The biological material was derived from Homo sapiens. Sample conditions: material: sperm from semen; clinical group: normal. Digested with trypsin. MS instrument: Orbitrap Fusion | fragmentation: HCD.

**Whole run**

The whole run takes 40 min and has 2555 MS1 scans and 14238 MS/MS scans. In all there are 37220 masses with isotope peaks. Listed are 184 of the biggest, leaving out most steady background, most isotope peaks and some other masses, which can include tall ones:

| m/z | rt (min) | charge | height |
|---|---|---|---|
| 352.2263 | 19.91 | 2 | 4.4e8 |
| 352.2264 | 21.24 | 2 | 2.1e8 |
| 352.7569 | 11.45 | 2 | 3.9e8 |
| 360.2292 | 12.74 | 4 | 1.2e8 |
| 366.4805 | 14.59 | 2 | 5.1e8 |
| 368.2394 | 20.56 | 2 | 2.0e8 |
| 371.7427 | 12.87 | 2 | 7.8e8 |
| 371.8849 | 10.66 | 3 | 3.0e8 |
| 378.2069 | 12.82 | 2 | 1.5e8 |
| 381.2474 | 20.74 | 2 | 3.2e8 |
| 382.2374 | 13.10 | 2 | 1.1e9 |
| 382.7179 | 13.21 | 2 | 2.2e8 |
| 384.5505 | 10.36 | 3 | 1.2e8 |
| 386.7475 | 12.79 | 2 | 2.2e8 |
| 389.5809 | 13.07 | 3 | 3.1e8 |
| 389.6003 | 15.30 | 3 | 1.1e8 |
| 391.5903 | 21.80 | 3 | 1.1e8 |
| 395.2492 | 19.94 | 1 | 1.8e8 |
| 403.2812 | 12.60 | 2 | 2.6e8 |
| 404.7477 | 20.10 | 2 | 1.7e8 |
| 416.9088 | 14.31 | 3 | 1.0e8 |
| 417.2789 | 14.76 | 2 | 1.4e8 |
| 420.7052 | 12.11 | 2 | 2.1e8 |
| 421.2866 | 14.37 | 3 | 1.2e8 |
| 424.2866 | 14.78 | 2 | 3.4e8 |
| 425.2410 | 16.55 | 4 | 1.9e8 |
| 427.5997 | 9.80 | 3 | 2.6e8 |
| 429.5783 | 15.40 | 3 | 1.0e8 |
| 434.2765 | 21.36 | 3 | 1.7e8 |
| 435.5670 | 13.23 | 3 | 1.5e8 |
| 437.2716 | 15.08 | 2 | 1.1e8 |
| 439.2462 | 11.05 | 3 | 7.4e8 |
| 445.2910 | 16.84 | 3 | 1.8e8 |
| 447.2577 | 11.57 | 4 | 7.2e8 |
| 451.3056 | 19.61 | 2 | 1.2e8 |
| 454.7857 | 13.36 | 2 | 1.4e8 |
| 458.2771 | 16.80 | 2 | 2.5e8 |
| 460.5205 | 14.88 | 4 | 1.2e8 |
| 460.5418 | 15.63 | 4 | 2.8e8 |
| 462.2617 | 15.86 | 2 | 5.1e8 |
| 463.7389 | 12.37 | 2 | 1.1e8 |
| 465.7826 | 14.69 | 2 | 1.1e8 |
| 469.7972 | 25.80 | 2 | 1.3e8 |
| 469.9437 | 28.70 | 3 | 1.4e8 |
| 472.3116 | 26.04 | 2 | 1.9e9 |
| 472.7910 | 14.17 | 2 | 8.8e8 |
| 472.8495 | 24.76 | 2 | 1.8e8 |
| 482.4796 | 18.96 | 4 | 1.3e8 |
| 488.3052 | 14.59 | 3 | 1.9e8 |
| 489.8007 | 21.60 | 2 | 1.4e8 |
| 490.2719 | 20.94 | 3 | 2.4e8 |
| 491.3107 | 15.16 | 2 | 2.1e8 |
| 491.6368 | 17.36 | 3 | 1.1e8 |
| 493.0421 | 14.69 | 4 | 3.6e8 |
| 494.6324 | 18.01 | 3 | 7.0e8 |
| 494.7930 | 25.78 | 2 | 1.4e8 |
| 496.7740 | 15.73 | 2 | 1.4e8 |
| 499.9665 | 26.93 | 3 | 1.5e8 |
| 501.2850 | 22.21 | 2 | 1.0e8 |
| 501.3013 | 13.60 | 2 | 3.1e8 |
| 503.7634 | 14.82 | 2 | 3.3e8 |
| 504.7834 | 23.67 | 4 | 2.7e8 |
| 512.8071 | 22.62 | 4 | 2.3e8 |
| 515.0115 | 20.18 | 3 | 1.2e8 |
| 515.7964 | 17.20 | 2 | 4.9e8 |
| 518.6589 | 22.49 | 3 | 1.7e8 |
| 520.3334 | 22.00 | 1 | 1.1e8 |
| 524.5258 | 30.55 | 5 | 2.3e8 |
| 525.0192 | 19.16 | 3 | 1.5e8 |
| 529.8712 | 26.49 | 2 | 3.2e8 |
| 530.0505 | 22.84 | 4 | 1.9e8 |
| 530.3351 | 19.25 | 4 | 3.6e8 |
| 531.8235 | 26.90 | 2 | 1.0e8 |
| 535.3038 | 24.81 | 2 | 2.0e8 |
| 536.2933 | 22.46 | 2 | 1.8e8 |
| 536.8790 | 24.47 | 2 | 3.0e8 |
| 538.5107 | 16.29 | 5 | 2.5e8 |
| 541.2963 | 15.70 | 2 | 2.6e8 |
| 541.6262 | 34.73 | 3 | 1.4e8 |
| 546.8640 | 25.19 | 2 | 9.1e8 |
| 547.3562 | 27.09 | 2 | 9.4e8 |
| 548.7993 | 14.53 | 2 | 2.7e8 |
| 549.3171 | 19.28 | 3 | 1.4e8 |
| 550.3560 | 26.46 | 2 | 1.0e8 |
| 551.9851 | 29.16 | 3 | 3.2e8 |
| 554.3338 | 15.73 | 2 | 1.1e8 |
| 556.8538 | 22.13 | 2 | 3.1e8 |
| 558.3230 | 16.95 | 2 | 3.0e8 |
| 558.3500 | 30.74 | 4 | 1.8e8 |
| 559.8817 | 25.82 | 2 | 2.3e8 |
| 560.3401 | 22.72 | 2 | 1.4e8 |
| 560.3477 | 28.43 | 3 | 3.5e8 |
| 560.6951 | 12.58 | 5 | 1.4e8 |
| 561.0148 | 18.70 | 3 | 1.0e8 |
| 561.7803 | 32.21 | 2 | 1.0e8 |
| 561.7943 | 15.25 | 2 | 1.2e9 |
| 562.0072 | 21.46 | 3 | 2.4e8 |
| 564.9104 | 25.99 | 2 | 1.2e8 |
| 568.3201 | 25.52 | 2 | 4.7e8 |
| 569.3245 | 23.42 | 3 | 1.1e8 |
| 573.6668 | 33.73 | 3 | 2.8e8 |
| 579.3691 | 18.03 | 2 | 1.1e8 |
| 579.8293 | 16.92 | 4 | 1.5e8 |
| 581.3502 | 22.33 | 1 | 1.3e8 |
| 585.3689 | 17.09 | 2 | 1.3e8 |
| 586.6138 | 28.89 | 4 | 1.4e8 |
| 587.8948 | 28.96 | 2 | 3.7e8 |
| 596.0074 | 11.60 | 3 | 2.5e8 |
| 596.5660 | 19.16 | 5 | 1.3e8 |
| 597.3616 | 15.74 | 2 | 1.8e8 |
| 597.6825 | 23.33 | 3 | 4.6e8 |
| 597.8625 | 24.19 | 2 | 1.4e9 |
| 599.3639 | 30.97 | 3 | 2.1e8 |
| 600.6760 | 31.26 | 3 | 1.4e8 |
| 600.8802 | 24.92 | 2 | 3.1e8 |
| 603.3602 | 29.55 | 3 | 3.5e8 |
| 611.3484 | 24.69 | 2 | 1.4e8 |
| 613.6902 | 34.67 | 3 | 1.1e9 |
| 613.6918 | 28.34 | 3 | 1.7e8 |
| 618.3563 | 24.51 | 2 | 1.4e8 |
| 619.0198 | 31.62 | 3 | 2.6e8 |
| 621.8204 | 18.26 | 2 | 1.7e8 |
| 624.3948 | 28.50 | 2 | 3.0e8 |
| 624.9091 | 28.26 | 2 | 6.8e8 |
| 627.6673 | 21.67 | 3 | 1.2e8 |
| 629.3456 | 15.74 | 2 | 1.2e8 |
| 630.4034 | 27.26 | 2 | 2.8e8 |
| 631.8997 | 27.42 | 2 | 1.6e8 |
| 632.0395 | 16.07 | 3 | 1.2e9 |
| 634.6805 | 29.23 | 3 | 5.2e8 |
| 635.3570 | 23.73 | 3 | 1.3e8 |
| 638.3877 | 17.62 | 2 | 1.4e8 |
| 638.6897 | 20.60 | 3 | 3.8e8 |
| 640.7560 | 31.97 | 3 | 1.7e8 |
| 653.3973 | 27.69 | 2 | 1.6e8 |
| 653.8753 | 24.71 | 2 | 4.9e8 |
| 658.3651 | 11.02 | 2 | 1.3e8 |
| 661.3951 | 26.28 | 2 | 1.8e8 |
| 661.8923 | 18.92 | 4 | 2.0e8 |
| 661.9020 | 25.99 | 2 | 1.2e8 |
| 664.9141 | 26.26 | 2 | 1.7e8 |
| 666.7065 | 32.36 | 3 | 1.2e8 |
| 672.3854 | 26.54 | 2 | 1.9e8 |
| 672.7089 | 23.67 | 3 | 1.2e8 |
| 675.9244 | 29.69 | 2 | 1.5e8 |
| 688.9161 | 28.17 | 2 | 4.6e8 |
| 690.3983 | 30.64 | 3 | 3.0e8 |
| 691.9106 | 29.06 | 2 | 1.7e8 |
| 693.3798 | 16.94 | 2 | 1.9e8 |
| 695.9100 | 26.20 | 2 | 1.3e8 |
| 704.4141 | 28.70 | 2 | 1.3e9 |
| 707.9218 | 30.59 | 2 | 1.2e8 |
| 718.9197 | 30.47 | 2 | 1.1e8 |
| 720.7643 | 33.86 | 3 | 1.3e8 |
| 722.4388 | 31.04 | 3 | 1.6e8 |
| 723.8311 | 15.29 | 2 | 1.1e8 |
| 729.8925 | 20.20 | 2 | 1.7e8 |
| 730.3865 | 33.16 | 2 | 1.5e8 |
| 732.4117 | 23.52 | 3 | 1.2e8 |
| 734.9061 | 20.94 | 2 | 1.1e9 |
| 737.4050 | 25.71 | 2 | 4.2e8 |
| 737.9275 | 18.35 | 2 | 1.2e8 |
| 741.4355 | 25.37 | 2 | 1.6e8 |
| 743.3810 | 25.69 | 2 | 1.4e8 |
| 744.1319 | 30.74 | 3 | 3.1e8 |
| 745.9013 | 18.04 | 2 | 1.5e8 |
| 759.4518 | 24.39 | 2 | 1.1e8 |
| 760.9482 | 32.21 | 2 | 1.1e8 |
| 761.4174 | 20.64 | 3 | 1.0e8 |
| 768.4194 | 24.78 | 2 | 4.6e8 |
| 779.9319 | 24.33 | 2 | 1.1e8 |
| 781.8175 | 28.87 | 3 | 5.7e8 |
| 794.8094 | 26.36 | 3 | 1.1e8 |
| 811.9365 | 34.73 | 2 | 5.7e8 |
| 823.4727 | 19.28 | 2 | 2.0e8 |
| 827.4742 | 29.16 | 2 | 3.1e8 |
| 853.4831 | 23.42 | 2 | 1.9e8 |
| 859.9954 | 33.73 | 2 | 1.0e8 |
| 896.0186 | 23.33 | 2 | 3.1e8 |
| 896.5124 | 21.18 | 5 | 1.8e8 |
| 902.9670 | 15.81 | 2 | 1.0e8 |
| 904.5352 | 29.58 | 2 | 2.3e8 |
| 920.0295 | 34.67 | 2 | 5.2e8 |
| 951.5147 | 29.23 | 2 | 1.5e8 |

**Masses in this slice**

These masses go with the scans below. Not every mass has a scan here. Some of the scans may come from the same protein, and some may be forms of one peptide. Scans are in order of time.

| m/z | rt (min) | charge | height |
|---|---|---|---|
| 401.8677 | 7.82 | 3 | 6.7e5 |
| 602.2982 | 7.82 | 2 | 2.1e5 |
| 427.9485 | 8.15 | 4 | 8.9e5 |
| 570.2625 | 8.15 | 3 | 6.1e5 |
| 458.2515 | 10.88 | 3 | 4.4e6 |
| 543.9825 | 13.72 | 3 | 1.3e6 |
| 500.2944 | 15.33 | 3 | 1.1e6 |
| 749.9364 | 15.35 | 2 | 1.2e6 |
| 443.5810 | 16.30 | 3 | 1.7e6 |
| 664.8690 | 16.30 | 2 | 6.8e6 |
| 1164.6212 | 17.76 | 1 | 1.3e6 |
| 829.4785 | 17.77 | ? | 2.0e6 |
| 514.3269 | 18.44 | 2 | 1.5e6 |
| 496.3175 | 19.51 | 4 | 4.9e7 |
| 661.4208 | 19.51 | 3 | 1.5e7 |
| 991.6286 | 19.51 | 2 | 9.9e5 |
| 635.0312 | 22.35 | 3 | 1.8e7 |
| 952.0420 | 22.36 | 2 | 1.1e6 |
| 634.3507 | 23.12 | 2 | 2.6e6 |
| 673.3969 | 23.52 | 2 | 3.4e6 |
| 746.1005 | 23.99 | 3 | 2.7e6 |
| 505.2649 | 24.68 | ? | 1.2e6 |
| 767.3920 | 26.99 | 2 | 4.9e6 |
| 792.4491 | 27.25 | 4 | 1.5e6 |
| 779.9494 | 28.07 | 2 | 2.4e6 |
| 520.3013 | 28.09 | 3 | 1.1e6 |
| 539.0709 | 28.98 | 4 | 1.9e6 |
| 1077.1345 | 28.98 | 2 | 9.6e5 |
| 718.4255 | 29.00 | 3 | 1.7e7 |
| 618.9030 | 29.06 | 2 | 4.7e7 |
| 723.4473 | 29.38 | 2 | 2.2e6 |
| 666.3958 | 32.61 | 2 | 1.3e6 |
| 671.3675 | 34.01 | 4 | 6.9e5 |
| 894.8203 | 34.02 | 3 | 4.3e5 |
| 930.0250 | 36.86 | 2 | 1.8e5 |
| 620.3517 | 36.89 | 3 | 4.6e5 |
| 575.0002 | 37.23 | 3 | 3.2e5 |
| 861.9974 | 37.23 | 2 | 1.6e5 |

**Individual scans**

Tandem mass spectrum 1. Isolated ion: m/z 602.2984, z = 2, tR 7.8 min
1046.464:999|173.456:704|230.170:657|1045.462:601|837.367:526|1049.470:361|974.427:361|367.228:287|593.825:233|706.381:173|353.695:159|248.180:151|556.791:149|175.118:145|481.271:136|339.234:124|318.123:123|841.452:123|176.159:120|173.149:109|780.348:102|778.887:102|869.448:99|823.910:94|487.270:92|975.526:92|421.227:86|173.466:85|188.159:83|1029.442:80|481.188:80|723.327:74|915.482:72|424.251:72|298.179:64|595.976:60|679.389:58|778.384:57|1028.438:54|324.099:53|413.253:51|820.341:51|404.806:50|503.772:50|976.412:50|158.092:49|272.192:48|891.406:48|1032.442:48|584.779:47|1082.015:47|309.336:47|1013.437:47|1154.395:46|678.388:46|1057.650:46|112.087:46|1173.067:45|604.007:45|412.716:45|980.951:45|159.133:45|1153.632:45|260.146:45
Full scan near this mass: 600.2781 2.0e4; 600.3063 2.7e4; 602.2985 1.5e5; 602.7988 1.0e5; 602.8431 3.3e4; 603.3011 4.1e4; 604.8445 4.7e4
Assigned peaks: Imm-R-NH3 (112.087); y1-NH3+ (158.092); y1+ (175.118); whole tag (230.170); y2-NH3+ (318.123); a1+ (339.234); b5++ (353.695); b1+ (367.228); b2+ (424.251); y3-NH3+ (481.188); b3+ (481.271); a5+ (678.388); b5+ (706.381); y5+ (723.327); y6+ (780.348); y7-NH3+ (820.341); y7+ (837.367); a6+ (841.452); b6+ (869.448)
Best hit: (+229.16)-HGGPQYC(+57.02)R
Estimated confidence: 99%
Protein: Prostaglandin E synthase (PTGES, O14684)

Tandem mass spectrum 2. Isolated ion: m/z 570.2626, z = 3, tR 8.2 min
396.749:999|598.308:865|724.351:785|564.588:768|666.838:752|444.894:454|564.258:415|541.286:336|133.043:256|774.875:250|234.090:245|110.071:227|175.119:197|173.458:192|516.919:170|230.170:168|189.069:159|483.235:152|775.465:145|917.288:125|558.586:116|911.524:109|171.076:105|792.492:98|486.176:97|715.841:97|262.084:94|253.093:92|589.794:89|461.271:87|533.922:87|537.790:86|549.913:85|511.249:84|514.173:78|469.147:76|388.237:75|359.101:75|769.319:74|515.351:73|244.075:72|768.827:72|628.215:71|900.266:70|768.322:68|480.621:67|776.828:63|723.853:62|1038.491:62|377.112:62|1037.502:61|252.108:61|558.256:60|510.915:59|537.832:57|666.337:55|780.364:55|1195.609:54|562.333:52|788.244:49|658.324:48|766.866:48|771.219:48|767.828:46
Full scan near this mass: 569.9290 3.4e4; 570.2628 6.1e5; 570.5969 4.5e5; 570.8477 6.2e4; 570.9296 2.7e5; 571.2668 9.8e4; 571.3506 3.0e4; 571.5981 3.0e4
Assigned peaks: Imm-H (110.071); a1+ (133.043); y1+ (175.119); whole tag (230.170); a2+ (234.090); b2-H2O+ (244.075); internal HN (252.108); internal DH (253.093); b2+ (262.084); b3-H2O+ (359.101); b3+ (377.112); y4-NH3++ (388.237); y4++ (396.749); y8+++ (444.894); y5++ (461.271); y9+++ (483.235); a4+ (486.176); b4+ (514.173); y2-NH3+ (515.351); y10+++ (516.919); y6++ (541.286); p-H2O+++ (564.258); p-NH3+++ (564.588); y7-NH3++ (589.794); y7++ (598.308); b5+ (628.215); y8-NH3++ (658.324); y8++ (666.838); y9-NH3++ (715.841); y9++ (724.351); b10++ (767.828); b6-NH3+ (771.219); y10++ (774.875); y4-NH3+ (775.465); b6+ (788.244); y4+ (792.492); b7-NH3+ (900.266); b7+ (917.288); y7+ (1195.609)
Best hit: C(+57.02)TDHNC(+57.02)EPYK(+229.16)R
Estimated confidence: 99%
Protein: Zona pellucida-binding protein 1 (ZPBP, Q9BS86)

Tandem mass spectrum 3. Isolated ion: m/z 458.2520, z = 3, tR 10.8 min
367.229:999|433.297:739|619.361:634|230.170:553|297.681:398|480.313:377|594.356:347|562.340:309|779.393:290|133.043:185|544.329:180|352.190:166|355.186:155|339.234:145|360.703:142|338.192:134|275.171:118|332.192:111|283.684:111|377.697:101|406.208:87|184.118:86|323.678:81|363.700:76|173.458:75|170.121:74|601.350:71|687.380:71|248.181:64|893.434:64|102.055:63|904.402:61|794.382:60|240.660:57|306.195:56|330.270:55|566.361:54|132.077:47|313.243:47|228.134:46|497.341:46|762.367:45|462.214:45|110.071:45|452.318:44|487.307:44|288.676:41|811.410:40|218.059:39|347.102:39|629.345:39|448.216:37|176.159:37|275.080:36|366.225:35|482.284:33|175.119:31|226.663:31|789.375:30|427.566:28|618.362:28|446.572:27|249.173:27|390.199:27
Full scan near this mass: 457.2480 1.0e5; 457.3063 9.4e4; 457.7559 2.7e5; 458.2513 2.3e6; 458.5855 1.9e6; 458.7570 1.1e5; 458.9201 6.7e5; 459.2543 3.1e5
Assigned peaks: Imm-E (102.055); Imm-H (110.071); Imm-C(cam) (133.043); internal C(+57.02)G (218.059); whole tag (230.170); b2++ (240.660); internal NC(+57.02) (275.080); b3-H2O++ (288.676); b3++ (297.681); internal C(+57.02)GE (347.102); b4++ (377.697); y5++ (390.199); b5++ (406.208); y2+ (433.297); a2+ (452.318); b6-NH3++ (462.214); b2+ (480.313); y3-H2O+ (544.329); y3+ (562.340); a3+ (566.361); b3+ (594.356); y4-H2O+ (601.350); y4+ (619.361); y5-NH3+ (762.367); y5+ (779.393); b5-NH3+ (794.382); b5+ (811.410); y6+ (893.434)
Best hit: (+229.16)-LHNC(+57.02)GEGK(+229.16)
Estimated confidence: 70%
Competing matches: something else, probability 30%

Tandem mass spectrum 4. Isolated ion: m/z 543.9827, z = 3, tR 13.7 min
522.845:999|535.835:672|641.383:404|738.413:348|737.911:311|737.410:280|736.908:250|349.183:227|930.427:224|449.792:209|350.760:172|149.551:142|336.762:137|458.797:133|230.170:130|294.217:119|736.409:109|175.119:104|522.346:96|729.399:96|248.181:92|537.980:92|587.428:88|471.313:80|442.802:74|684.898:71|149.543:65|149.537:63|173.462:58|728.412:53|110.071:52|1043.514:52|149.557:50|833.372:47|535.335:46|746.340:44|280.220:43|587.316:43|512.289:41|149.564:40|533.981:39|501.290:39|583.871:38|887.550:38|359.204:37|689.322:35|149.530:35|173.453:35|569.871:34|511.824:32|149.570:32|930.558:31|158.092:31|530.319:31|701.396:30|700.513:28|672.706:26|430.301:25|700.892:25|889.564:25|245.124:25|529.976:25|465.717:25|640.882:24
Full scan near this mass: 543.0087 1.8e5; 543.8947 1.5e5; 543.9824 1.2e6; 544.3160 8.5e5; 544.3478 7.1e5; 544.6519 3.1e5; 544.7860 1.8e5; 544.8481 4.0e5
Assigned peaks: y1-NH3+ (158.092); y1+ (175.119); whole tag (230.170); y2-NH3+ (245.124); b1++ (294.217); y3+ (349.183); b2++ (350.760); b4++ (442.802); y9++ (465.717); b5++ (471.313); p-H2O+++ (537.980); b7++ (583.871); b1+ (587.428); b8++ (641.383); b9++ (684.898); y6+ (689.322); b2+ (700.513); b10++ (728.412); y7+ (746.340); y8+ (833.372); y9+ (930.427); y10+ (1043.514)
Best hit: (+229.16)-K(+229.16)LPSGPQDSSR
Estimated confidence: 99%
Protein: USP6 N-terminal-like protein (USP6NL, Q92738)

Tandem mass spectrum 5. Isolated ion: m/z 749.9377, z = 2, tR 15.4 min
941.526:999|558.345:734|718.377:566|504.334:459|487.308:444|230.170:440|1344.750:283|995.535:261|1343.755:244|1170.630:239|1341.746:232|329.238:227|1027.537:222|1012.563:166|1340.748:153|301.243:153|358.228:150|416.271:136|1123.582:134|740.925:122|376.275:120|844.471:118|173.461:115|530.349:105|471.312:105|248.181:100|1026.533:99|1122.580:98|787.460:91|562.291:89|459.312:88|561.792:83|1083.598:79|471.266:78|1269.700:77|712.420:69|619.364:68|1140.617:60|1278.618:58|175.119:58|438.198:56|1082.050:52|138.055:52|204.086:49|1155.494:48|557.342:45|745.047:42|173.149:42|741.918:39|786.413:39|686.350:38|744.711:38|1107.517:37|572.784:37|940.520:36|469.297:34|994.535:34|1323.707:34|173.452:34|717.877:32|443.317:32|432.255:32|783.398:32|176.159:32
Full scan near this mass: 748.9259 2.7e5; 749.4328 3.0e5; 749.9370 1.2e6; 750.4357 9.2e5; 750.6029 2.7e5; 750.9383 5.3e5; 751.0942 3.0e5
Assigned peaks: whole tag (230.170); a1+ (301.243); b1+ (329.238); y1+ (376.275); b2+ (416.271); internal PGPAD (438.198); a3+ (459.312); b3-H2O+ (469.297); y7++ (471.266); b3+ (487.308); y2+ (504.334); a4+ (530.349); b4+ (558.345); y3+ (619.364); b6+ (712.420); p-H2O++ (740.925); y6+ (844.471); y7+ (941.526); b9+ (995.535); y8+ (1012.563); y9+ (1083.598); y10+ (1170.630)
Best hit: (+229.16)-VSAAPGPADQK(+229.16)
Estimated confidence: 99%
Protein: Centrosome-associated protein ALMS1 (ALMS1, Q8TCU4)

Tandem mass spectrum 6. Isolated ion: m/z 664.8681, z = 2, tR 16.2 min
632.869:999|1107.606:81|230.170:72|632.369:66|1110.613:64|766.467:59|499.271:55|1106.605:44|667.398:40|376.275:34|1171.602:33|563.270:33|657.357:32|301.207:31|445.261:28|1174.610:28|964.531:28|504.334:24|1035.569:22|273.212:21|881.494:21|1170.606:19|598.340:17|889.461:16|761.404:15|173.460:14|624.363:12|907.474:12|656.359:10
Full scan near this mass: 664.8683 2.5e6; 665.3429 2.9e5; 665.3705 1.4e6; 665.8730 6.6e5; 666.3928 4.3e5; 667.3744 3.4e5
Assigned peaks: whole tag (230.170); a1+ (273.212); b1+ (301.207); y1+ (376.275); b3-CH4SO+ (499.271); y2+ (504.334); b3+ (563.270); b4-CH4SO+ (598.340); p-CH4SO++ (632.869); p-NH3++ (656.359); y3+ (667.398); b5-CH4SO+ (761.404); y4+ (766.467); y5+ (881.494); b6-CH4SO+ (889.461); y6-CH4SO+ (964.531)
Best hit: (+229.16)-AM(+15.99)DVYQK(+229.16)
Estimated confidence: 90%
Protein: Stress-induced-phosphoprotein 1 (STIP1, P31948)

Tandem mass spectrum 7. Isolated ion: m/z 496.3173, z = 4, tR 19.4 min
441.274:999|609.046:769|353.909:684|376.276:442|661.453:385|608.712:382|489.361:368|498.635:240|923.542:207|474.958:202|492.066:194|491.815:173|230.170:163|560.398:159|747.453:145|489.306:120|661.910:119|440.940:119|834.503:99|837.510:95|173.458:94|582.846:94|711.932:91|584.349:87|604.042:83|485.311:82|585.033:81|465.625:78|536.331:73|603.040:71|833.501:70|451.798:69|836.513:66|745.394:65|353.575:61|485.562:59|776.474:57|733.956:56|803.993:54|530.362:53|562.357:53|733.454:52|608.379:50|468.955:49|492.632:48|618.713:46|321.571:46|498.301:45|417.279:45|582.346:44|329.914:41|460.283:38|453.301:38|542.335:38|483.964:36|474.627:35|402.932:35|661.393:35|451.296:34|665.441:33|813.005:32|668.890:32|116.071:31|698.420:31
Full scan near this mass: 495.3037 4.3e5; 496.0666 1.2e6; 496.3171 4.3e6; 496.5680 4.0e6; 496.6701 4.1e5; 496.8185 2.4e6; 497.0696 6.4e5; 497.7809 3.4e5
Assigned peaks: whole tag (230.170); b3+++ (353.909); y1+ (376.276); b4+++ (402.932); b5+++ (441.274); b6+++ (474.958); y2+ (489.361); p-H2O++++ (491.815); p-NH3++++ (492.066); b7+++ (498.635); b3++ (530.362); b8+++ (536.331); y3+ (560.398); y8++ (698.420); b6++ (711.932); b7++ (747.453); y5+ (776.474); b8++ (803.993); y6+ (923.542)
Best hit: (+229.16)-K(+229.16)K(+229.16)DFDTALK(+229.16)
Estimated confidence: 99%
Protein: Stress-induced-phosphoprotein 1 (STIP1, P31948)

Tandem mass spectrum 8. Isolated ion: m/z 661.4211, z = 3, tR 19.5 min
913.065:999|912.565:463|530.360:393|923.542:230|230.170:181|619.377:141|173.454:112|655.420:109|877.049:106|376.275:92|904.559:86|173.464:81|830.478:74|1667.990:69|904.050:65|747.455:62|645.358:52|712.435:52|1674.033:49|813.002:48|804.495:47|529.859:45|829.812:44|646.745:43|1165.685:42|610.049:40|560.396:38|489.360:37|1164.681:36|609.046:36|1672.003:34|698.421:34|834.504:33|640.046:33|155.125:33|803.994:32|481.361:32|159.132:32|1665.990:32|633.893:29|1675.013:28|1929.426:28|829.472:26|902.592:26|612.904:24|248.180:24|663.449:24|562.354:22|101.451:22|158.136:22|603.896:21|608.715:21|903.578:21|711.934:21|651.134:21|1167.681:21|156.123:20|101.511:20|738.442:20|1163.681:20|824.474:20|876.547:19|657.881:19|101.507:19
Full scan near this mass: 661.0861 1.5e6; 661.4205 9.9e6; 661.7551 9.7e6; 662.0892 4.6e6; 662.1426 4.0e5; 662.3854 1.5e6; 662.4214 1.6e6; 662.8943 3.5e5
Same neutral mass as scan 7, at another charge and at about the same time. Recurring here: scan 7's b6++, b7++, b8++, y1+, y2+, y3+, y6+ and y8++.
Assigned peaks: whole tag (230.170); y1+ (376.275); y2+ (489.360); b3++ (530.360); y3+ (560.396); b4++ (603.896); p-H2O+++ (655.420); y8++ (698.421); b6++ (711.934); b7-H2O++ (738.442); b7++ (747.455); b8++ (803.994); b8++ iso1 (804.495); y6+ (923.542)
Best hit: (+229.16)-K(+229.16)K(+229.16)DFDTALK(+229.16)
Estimated confidence: 99%
Protein: Stress-induced-phosphoprotein 1 (STIP1, P31948)

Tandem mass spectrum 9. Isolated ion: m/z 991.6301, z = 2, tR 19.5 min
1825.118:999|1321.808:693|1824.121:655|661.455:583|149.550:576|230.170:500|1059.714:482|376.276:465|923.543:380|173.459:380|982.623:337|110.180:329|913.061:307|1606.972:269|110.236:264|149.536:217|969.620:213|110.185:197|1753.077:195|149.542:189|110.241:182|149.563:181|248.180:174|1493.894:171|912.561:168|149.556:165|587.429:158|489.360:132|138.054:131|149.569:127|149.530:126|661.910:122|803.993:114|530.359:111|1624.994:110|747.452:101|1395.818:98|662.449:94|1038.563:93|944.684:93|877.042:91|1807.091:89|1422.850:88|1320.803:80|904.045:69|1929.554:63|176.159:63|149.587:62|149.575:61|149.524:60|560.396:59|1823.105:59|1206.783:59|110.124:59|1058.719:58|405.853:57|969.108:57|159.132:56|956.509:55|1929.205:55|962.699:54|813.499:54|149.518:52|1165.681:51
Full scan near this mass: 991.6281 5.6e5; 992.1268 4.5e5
Same neutral mass as scan 8, in a different charge state and at about the same time. Recurring here: scan 8's b7++, b8++, y1+, y2+, y3+ and y6+.
Assigned peaks: whole tag (230.170); y1+ (376.276); y2+ (489.360); y3+ (560.396); b1+ (587.429); b7++ (747.452); b8++ (803.993); y6+ (923.543); b2+ (944.684); p-H2O++ (982.623); y7+ (1038.563); b3+ (1059.714); b4+ (1206.783); b5+ (1321.808); y8+ (1395.818); b6+ (1422.850); b7+ (1493.894); b8+ (1606.972)
Best hit: (+229.16)-K(+229.16)K(+229.16)DFDTALK(+229.16)
Estimated confidence: 99%
Protein: Stress-induced-phosphoprotein 1 (STIP1, P31948)

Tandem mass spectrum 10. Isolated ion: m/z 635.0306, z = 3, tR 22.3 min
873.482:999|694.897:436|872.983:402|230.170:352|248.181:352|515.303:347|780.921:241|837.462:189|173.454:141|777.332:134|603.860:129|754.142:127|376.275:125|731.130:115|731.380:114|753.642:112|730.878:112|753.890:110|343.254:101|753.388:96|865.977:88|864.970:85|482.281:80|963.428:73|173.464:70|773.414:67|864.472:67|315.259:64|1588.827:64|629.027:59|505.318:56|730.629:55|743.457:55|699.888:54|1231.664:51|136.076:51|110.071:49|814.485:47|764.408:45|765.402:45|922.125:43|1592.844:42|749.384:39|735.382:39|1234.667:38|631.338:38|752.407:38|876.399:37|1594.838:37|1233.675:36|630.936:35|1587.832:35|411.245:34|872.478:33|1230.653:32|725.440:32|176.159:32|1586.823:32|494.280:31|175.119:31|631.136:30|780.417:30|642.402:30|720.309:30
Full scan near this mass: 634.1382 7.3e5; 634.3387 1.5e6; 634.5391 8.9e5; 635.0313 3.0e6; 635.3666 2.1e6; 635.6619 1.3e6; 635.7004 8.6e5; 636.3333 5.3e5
Assigned peaks: Imm-Y (136.076); whole tag (230.170); a1+ (315.259); b1+ (343.254); y1+ (376.275); y2+ (505.318); b3+ (515.303); p-H2O+++ (629.027); y7++ (694.897); b8++ (699.888); y8++ (752.407); b9++ (764.408); b5+ (765.402); y9++ (780.921)
Best hit: (+229.16)-IGN(+0.98)SYFK(+229.16)EEK(+229.16)
Estimated confidence: 99%
Protein: Stress-induced-phosphoprotein 1 (STIP1, P31948)

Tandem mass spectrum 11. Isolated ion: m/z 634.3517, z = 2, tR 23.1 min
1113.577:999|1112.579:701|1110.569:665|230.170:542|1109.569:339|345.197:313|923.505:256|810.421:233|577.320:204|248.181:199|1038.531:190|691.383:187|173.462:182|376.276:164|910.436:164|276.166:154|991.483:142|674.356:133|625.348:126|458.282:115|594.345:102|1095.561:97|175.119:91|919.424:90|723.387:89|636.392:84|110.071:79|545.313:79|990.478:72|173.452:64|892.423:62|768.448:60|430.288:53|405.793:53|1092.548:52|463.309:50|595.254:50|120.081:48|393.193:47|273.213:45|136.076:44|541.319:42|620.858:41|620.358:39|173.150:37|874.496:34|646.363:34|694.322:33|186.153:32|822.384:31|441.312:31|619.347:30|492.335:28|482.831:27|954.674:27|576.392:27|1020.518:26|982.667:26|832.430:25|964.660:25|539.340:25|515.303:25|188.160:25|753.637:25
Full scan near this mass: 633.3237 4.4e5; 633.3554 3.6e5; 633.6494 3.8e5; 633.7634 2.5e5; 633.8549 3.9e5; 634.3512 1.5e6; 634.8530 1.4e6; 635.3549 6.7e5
Assigned peaks: whole tag (230.170); y1+ (376.276); b2+ (430.288); y2+ (463.309); b3+ (545.313); y3-NH3+ (577.320); y3+ (594.345); p-H2O++ (625.348); a4+ (646.363); b4+ (674.356); y4+ (723.387); b6+ (892.423)
Best hit: (+229.16)-ISDEMSK(+229.16)
Estimated confidence: 90%
Protein: Short transient receptor potential channel 4-associated protein (TRPC4AP, Q8TEL6) (or a close relative)

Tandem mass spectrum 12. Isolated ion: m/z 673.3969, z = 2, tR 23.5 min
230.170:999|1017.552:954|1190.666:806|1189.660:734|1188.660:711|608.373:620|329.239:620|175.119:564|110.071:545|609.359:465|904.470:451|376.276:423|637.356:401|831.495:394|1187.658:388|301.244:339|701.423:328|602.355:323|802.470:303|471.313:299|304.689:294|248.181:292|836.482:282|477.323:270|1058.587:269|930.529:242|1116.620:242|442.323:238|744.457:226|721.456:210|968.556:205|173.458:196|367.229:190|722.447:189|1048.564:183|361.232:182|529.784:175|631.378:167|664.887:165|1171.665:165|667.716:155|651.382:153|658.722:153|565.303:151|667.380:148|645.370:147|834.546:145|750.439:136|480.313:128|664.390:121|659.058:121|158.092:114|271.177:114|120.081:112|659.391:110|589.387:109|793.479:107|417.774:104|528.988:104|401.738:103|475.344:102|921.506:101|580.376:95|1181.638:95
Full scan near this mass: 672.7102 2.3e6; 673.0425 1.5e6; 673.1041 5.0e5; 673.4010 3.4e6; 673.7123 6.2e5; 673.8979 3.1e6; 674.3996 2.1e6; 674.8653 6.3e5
Assigned peaks: y1-NH3+ (158.092); y1+ (175.119); whole tag (230.170); y2-NH3+ (271.177); a1+ (301.244); b1+ (329.239); b2+ (442.323); b3+ (602.355); y5+ (645.370); p-H2O++ (664.390); p-NH3++ (664.887); b4+ (701.423); b5+ (802.470); y7+ (904.470); b6+ (930.529); y8+ (1017.552); b7+ (1058.587); b8+ (1171.665)
Best hit: (+229.16)-VLC(+57.02)VTQQLR
Estimated confidence: 99%
Protein: Zona pellucida-binding protein 1 (ZPBP, Q9BS86)

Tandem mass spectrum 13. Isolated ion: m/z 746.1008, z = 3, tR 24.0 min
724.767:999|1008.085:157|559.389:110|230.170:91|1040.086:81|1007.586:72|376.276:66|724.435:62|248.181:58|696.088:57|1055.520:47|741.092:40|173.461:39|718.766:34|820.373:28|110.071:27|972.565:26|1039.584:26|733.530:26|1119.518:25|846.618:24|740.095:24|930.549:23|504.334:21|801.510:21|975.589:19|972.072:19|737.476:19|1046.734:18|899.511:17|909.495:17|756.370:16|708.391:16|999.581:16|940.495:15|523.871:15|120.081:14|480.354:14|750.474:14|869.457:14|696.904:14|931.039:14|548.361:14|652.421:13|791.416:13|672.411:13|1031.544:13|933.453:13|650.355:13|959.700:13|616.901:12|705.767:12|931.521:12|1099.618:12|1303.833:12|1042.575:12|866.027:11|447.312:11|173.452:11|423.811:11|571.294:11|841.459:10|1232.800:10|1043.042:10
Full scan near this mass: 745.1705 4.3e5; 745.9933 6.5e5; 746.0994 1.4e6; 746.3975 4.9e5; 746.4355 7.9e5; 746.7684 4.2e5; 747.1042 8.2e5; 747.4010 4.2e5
Assigned peaks: whole tag (230.170); y1+ (376.276); y3++ (423.811); y4++ (480.354); y5++ (523.871); y6++ (559.389); b3-CH4SO+ (571.294); y7++ (616.901); y8++ (652.421); p-CH4SO+++ (724.767); y2+ (733.530); y10++ (737.476); p-H2O+++ (740.095); b5-CH4SO+ (756.370); y11++ (801.510); b5+ (820.373); y3+ (846.618); y12++ (866.027); b6-CH4SO+ (869.457); y13++ (930.549); b6+ (933.453); b7-CH4SO+ (940.495); y4+ (959.700); y5+ (1046.734); b8-CH4SO+ (1055.520); b8+ (1119.518); y7+ (1232.800); y8+ (1303.833)
Best hit: (+229.16)-M(+15.99)EEQGLADASLLK(+229.16)K(+229.16)
Estimated confidence: 99%
Protein: Ataxin-10 (ATXN10, Q9UBB4)

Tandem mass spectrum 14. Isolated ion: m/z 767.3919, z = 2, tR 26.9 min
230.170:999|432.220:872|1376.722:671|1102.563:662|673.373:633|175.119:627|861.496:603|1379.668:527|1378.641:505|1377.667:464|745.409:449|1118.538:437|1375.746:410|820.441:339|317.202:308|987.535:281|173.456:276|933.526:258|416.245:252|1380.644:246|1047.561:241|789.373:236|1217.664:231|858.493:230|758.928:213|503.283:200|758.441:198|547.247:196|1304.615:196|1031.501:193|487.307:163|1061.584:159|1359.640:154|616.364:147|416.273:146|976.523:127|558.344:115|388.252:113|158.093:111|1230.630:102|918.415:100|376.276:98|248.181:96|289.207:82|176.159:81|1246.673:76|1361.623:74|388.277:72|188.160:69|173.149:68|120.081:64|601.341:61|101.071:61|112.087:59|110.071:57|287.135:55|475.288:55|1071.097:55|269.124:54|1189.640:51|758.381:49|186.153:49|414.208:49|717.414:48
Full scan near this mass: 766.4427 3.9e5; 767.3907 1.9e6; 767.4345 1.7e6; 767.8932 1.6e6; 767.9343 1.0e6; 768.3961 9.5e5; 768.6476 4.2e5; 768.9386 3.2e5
Assigned peaks: Imm-Q (101.071); Imm-R-NH3 (112.087); y1-NH3+ (158.093); y1+ (175.119); whole tag (230.170); y2-NH3+ (287.135); a1+ (388.252); y3-H2O+ (414.208); y3+ (432.220); a2+ (475.288); b2+ (503.283); y4+ (547.247); b3+ (616.364); a4+ (717.414); b4+ (745.409); p-H2O++ (758.381); y6+ (789.373); b5+ (858.493); y7+ (918.415); b6+ (987.535); y8+ (1031.501); b7+ (1102.563); y9+ (1118.538); b8+ (1230.630)
Best hit: (+229.16)-WSLELEDQER
Estimated confidence: 99%
Protein: Nuclear pore glycoprotein p62 (NUP62, P37198)
Probable second peptide in the scan: (+229.16)-SVAADFIQQGIR [z=2] - b2+ (416.273); b3+ (487.307); b4+ (558.344); y5+ (601.341); b5+ (673.373); b6+ (820.441); y7+ (861.496); b7+ (933.526); y8+ (976.523); y9+ (1047.561); b8+ (1061.584); b9+ (1189.640); y11+ (1217.664)

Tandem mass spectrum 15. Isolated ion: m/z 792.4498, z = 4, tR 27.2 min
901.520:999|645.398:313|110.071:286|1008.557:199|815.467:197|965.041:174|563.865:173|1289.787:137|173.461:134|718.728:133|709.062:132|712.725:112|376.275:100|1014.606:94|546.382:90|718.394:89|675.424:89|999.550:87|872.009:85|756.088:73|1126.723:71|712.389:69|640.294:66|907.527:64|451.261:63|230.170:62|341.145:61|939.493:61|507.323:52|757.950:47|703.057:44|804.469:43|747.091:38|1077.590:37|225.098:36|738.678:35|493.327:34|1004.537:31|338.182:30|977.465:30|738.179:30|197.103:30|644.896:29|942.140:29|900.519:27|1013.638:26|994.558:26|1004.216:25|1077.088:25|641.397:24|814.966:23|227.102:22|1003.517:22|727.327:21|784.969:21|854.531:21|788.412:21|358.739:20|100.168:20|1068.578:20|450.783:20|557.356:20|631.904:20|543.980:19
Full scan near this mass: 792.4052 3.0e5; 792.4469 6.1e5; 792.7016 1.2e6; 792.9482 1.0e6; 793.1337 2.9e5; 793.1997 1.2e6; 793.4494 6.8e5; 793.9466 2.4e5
Assigned peaks: Imm-H (110.071); internal SH-CO (197.103); internal SH (225.098); internal PE (227.102); whole tag (230.170); internal SHL (338.182); internal PQD (341.145); b2++ (358.739); y1+ (376.275); b4++ (450.783); y6++ (451.261); b5++ (507.323); y3+ (546.382); b6++ (563.865); internal PQDLAD (640.294); b7++ (645.398); y4+ (675.424); b15+++ (718.394); b15+++ iso1 (718.728); b16+++ (756.088); b9++ (757.950); y5+ (804.469); b10++ (815.467); b11++ (872.009); y6+ (901.520); b12++ (907.527); y15++ (939.493); b13++ (965.041); b14-H2O++ (999.550); b14++ (1008.557); b5+ (1013.638); y7+ (1014.606); b15-NH3++ (1068.578); b15++ (1077.088); b15++ iso1 (1077.590); b6+ (1126.723); b7+ (1289.787)
Best hit: (+229.16)-EK(+229.16)PSILYPQDLADSHLPEEGLK(+229.16)
Estimated confidence: 98%
Protein: Centrosome-associated protein ALMS1 (ALMS1, Q8TCU4)

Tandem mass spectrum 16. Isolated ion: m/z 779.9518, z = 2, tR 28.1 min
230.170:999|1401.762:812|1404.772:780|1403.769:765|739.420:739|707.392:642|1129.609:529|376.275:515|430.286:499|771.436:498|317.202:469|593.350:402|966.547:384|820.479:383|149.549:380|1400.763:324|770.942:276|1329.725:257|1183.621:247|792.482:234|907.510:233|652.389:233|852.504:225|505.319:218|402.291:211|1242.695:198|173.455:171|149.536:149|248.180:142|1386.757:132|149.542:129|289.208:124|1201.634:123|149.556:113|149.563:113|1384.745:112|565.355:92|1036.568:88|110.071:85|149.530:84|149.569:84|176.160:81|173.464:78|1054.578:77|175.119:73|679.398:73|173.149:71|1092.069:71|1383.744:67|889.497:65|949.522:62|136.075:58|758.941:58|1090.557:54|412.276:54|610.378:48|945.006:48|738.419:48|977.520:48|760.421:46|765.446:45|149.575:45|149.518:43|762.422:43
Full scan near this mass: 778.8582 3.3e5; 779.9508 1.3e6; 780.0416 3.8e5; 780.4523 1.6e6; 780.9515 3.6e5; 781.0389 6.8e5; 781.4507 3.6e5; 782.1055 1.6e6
Assigned peaks: Imm-Y (136.075); whole tag (230.170); a1+ (289.208); b1+ (317.202); y1+ (376.275); a2+ (402.291); b2-H2O+ (412.276); b2+ (430.286); y2+ (505.319); a3+ (565.355); b3+ (593.350); y3+ (652.389); a4+ (679.398); b4+ (707.392); y4+ (739.420); p-H2O++ (770.942); p-NH3++ (771.436); a5+ (792.482); b5+ (820.479); y5+ (852.504); b6-H2O+ (889.497); b6+ (907.510); y6-NH3+ (949.522); y6+ (966.547); b7-H2O+ (1036.568); b7+ (1054.578); y7+ (1129.609); b8+ (1183.621); y8+ (1242.695)
Best hit: (+229.16)-SIYNISFEK(+229.16)
Estimated confidence: 99%
Protein: Zona pellucida-binding protein 1 (ZPBP, Q9BS86)

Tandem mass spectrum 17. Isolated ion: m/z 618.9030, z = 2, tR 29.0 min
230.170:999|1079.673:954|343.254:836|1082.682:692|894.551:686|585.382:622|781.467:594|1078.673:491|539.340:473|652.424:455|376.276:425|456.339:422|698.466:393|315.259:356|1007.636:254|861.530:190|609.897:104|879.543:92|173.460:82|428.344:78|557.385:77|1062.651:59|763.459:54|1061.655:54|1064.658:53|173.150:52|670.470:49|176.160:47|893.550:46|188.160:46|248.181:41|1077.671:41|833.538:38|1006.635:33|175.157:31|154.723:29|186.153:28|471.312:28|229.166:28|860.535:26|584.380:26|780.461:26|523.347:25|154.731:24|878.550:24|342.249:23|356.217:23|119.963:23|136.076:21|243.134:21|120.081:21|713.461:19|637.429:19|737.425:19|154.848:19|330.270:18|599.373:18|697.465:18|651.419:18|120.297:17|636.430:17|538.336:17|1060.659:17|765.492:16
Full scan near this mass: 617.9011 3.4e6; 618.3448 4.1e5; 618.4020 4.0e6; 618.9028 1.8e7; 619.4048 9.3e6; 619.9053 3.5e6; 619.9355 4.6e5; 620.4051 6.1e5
Assigned peaks: no ion series assigned
Best hit: unknown

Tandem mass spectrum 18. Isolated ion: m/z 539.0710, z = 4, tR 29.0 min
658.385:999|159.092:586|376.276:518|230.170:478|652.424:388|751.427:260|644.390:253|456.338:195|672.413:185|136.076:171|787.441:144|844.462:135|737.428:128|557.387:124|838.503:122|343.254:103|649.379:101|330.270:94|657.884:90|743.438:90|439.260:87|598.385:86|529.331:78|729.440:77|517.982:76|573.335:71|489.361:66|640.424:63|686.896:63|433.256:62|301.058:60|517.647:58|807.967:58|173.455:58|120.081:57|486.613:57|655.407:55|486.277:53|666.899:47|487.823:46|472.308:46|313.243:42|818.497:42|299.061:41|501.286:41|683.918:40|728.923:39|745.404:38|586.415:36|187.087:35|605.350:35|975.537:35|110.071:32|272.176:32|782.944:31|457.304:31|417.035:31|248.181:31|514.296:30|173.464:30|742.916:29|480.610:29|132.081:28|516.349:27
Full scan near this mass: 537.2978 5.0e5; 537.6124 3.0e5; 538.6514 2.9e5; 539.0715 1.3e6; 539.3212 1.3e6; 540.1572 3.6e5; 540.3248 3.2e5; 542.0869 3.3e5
Assigned peaks: Imm-Y (136.076); Imm-W (159.092); whole tag (230.170); b1+ (343.254); y1+ (376.276); b2+ (456.338); internal NK(+229.16) (472.308); internal GNK(+229.16) (529.331); b3+ (557.387); y5++ (598.385); b8-H2O++ (649.379); y3+ (652.424); y6++ (655.407); b8++ (658.385); b4+ (672.413); y7++ (683.918); b9-NH3++ (742.916); b9++ (751.427); b5+ (787.441); b10++ (807.967); y4+ (838.503); b6+ (844.462)
Best hit: (+229.16)-LLTDDGNK(+229.16)WLYK(+229.16)
Estimated confidence: 99%
Protein: 26S proteasome non-ATPase regulatory subunit 2 (PSMD2, Q13200)

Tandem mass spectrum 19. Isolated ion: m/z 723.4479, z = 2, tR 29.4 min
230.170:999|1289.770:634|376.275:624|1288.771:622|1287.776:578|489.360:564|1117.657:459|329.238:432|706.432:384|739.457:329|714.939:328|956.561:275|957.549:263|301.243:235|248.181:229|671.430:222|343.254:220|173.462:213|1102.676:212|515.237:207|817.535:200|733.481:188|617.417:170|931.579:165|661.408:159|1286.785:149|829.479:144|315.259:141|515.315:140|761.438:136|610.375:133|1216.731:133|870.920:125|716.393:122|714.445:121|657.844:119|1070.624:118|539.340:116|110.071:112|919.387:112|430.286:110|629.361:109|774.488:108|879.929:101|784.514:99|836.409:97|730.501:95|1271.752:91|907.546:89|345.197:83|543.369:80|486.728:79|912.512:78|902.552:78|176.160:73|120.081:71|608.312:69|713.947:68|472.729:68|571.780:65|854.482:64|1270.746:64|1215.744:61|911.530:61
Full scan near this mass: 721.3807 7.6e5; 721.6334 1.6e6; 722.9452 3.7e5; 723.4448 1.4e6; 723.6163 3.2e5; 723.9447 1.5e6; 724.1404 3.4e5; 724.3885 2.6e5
Assigned peaks: whole tag (230.170); a1+ (301.243); b1+ (329.238); y1+ (376.275); y2+ (489.360); b2+ (515.315); y3+ (617.417); b3+ (629.361); p-H2O++ (714.445); p-NH3++ (714.939); b4+ (716.393); y4+ (730.501); y5+ (817.535); b5+ (829.479); y6+ (931.579); b7+ (1070.624); y7+ (1117.657)
Best hit: (+229.16)-VWNSLQLK(+229.16)
Estimated confidence: 99%
Protein: Centrosome-associated protein ALMS1 (ALMS1, Q8TCU4)

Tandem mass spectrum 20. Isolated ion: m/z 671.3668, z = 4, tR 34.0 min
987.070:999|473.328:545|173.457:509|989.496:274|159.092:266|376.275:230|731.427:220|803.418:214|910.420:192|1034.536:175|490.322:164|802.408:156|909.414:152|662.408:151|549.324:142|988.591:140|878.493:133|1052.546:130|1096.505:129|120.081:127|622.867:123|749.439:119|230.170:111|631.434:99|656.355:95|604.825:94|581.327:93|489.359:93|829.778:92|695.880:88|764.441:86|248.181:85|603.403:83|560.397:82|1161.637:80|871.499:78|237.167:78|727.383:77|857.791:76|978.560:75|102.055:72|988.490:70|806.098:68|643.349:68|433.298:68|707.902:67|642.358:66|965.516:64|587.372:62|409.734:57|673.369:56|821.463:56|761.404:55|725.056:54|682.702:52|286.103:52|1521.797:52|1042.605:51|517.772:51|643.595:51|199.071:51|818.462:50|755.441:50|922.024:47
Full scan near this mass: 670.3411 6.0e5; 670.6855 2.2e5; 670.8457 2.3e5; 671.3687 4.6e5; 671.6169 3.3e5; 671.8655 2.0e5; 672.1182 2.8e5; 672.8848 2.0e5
Assigned peaks: Imm-E (102.055); Imm-F (120.081); whole tag (230.170); y2++ (237.167); y1+ (376.275); y2+ (473.328); b3+ (549.324); y9++ (581.327); y3+ (587.372); b4+ (662.408); y5+ (731.427); b5+ (749.439); b6-H2O+ (818.462); y6+ (878.493); b7+ (965.516); b8-H2O+ (1034.536); b8+ (1052.546); y9+ (1161.637); b12+ (1521.797)
Best hit: (+229.16)-FTALSSESIENLPSVFGSNPK(+229.16)
Estimated confidence: 99%
Protein: Golgi-specific brefeldin A-resistance guanine nucleotide exchange factor 1 (GBF1, Q92538)

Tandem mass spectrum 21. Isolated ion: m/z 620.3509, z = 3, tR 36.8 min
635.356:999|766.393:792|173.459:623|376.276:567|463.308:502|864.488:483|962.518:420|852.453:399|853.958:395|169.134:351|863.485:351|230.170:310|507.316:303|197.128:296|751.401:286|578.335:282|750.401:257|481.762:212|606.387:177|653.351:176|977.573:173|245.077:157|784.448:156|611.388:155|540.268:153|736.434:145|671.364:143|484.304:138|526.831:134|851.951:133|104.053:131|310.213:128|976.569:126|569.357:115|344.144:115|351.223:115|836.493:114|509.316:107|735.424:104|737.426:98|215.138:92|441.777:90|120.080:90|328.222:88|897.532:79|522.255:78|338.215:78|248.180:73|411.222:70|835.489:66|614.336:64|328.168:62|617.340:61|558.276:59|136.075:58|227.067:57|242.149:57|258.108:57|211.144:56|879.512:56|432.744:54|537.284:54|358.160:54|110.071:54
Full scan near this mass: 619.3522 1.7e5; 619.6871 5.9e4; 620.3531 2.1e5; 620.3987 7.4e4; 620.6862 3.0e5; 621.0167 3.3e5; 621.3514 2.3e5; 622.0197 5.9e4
Assigned peaks: Imm-M (104.053); internal PV-CO (169.134); internal PV (197.128); internal LP (211.144); internal LT (215.138); b2-H2O+ (227.067); whole tag (230.170); b2+ (245.077); internal LPV (310.213); internal PVM (328.168); internal LTL (328.222); b3+ (344.144); y1+ (376.276); y2+ (463.308); y7++ (481.762); b5-H2O+ (540.268); b5+ (558.276); y3+ (578.335); y4-H2O+ (617.340); y4+ (635.356); b6-H2O+ (653.351); b6+ (671.364); y5+ (766.393); b7+ (784.448); b8-H2O+ (879.512); b8+ (897.532); y7+ (962.518); b9-H2O+ (976.569)
Best hit: EDVLTLLLPVMGDSK(+229.16)
Estimated confidence: 99%
Protein: 26S proteasome non-ATPase regulatory subunit 2 (PSMD2, Q13200)

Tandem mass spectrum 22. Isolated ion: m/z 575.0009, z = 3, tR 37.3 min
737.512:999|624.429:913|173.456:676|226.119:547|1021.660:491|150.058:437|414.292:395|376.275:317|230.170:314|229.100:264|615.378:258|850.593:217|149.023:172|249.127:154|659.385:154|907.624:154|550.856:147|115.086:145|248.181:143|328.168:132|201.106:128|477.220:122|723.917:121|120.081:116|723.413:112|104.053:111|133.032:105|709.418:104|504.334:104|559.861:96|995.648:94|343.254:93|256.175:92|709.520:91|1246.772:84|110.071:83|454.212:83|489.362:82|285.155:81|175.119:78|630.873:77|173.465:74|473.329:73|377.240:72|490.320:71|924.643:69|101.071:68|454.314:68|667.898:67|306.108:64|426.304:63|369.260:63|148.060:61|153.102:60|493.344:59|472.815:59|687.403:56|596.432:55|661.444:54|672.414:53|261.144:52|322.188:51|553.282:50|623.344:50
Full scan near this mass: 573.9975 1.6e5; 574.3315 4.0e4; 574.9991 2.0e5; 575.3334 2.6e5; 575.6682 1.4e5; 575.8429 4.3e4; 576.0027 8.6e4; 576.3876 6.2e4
Assigned peaks: Imm-Q (101.071); Imm-M (104.053); y1+ (150.058); whole tag (230.170); y2+ (249.127); internal LGN (285.155); internal PMV (328.168); b1+ (343.254); b2+ (414.292); internal PQPM (454.212); y4+ (477.220); internal PQPMV (553.282); a4+ (596.432); b4+ (624.429); a5+ (709.520); b5+ (737.512); b6+ (850.593); b7+ (907.624); b8+ (1021.660); b10+ (1246.772)
Best hit: (+229.16)-LAPLLLGNPQPMVM
Estimated confidence: 99%
Protein: Anaphase-promoting complex subunit 1 (ANAPC1, Q9H1A4)

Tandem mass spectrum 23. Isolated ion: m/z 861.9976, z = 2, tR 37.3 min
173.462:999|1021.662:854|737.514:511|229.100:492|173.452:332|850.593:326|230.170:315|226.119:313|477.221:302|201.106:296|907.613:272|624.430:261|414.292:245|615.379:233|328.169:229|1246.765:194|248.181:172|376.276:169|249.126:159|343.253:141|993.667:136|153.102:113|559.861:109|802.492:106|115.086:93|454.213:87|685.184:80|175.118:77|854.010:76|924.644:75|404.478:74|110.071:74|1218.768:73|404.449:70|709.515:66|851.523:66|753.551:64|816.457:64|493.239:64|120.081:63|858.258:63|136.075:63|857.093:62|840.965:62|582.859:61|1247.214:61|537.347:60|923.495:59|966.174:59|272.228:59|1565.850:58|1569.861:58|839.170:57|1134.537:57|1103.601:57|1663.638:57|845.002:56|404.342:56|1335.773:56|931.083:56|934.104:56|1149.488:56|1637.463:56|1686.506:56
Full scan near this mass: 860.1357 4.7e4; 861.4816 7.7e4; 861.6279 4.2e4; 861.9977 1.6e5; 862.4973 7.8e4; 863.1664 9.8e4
The same neutral mass as scan 22, in a different charge state and at about the same time. Shared peaks include that scan's b4+, b5+, b6+, b7+, b8+, b10+, y2+ and y4+.
Assigned peaks: whole tag (230.170); y2+ (249.126); internal PMV (328.169); b1+ (343.253); b2+ (414.292); internal PQPM (454.213); y4+ (477.221); b4+ (624.430); a5+ (709.515); b5+ (737.514); b6+ (850.593); b7+ (907.613); a8+ (993.667); b8+ (1021.662); b10+ (1246.765)
Best hit: (+229.16)-LAPLLLGNPQPMVM
Estimated confidence: 99%
Protein: Anaphase-promoting complex subunit 1 (ANAPC1, Q9H1A4)

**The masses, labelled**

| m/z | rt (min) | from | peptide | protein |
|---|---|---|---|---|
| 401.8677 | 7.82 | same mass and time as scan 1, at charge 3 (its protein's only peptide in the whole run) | (+229.16)-HGGPQYC(+57.02)R | PTGES (rests on one peptide) |
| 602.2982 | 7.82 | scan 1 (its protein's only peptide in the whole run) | (+229.16)-HGGPQYC(+57.02)R | PTGES (rests on one peptide) |
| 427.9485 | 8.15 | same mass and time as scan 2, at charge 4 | C(+57.02)TDHNC(+57.02)EPYK(+229.16)R | ZPBP |
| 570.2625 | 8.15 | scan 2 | C(+57.02)TDHNC(+57.02)EPYK(+229.16)R | ZPBP |
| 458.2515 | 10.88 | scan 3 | (+229.16)-LHNC(+57.02)GEGK(+229.16) (uncertain) | - |
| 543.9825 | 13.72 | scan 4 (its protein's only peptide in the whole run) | (+229.16)-K(+229.16)LPSGPQDSSR | USP6NL (rests on one peptide) |
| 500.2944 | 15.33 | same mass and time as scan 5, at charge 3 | (+229.16)-VSAAPGPADQK(+229.16) | ALMS1 |
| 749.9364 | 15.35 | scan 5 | (+229.16)-VSAAPGPADQK(+229.16) | ALMS1 |
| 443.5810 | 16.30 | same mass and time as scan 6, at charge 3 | (+229.16)-AM(+15.99)DVYQK(+229.16) | STIP1 |
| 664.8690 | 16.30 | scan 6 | (+229.16)-AM(+15.99)DVYQK(+229.16) | STIP1 |
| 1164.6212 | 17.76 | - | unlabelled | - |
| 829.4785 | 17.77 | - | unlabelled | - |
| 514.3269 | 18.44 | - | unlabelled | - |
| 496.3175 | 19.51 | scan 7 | (+229.16)-K(+229.16)K(+229.16)DFDTALK(+229.16) | STIP1 |
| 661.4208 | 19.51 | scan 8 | (+229.16)-K(+229.16)K(+229.16)DFDTALK(+229.16) | STIP1 |
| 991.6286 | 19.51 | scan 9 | (+229.16)-K(+229.16)K(+229.16)DFDTALK(+229.16) | STIP1 |
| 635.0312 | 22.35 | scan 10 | (+229.16)-IGN(+0.98)SYFK(+229.16)EEK(+229.16) | STIP1 |
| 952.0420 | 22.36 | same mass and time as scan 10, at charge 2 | (+229.16)-IGN(+0.98)SYFK(+229.16)EEK(+229.16) | STIP1 |
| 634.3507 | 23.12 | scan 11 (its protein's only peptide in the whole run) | (+229.16)-ISDEMSK(+229.16) | TRPC4AP (or a close relative) (rests on one peptide) |
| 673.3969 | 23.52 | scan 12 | (+229.16)-VLC(+57.02)VTQQLR | ZPBP |
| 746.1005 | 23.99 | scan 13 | (+229.16)-M(+15.99)EEQGLADASLLK(+229.16)K(+229.16) | ATXN10 |
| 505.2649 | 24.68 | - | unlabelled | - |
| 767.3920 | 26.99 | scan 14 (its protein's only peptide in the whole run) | (+229.16)-WSLELEDQER | NUP62 (rests on one peptide) |
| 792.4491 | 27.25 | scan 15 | (+229.16)-EK(+229.16)PSILYPQDLADSHLPEEGLK(+229.16) | ALMS1 |
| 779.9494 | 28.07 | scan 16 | (+229.16)-SIYNISFEK(+229.16) | ZPBP |
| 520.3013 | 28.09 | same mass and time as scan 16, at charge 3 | (+229.16)-SIYNISFEK(+229.16) | ZPBP |
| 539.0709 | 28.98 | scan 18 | (+229.16)-LLTDDGNK(+229.16)WLYK(+229.16) | PSMD2 |
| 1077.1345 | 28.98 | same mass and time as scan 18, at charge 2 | (+229.16)-LLTDDGNK(+229.16)WLYK(+229.16) | PSMD2 |
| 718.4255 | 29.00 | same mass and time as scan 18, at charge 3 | (+229.16)-LLTDDGNK(+229.16)WLYK(+229.16) | PSMD2 |
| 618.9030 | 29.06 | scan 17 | unlabelled | - |
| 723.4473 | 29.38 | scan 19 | (+229.16)-VWNSLQLK(+229.16) | ALMS1 |
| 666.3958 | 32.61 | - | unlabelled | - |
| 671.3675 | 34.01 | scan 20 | (+229.16)-FTALSSESIENLPSVFGSNPK(+229.16) | GBF1 |
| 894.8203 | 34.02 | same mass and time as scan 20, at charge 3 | (+229.16)-FTALSSESIENLPSVFGSNPK(+229.16) | GBF1 |
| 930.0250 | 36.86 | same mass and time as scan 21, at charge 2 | EDVLTLLLPVMGDSK(+229.16) | PSMD2 |
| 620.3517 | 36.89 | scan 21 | EDVLTLLLPVMGDSK(+229.16) | PSMD2 |
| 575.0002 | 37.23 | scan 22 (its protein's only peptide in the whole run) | (+229.16)-LAPLLLGNPQPMVM | ANAPC1 (rests on one peptide) |
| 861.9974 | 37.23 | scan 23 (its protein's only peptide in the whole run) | (+229.16)-LAPLLLGNPQPMVM | ANAPC1 (rests on one peptide) |

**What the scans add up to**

- Scans 2, 12 and 16: 3 peptides of Zona pellucida-binding protein 1 (ZPBP, Q9BS86). These scans cover residues 83-91, 184-192 and 248-258 of its 351 residues.
- Scans 5, 15 and 19: 3 peptides of Centrosome-associated protein ALMS1 (ALMS1, Q8TCU4). These scans cover residues 768-789, 1644-1654 and 2642-2649 of its 4168 residues.
- Scans 6, 7, 8, 9 and 10: 3 peptides of Stress-induced-phosphoprotein 1 (STIP1, P31948). These scans cover residues 238-246, 306-315 and 447-453 of its 543 residues.
- Scans 18 and 21: 2 peptides of 26S proteasome non-ATPase regulatory subunit 2 (PSMD2, Q13200). These scans cover residues 390-401 and 495-509 of its 908 residues.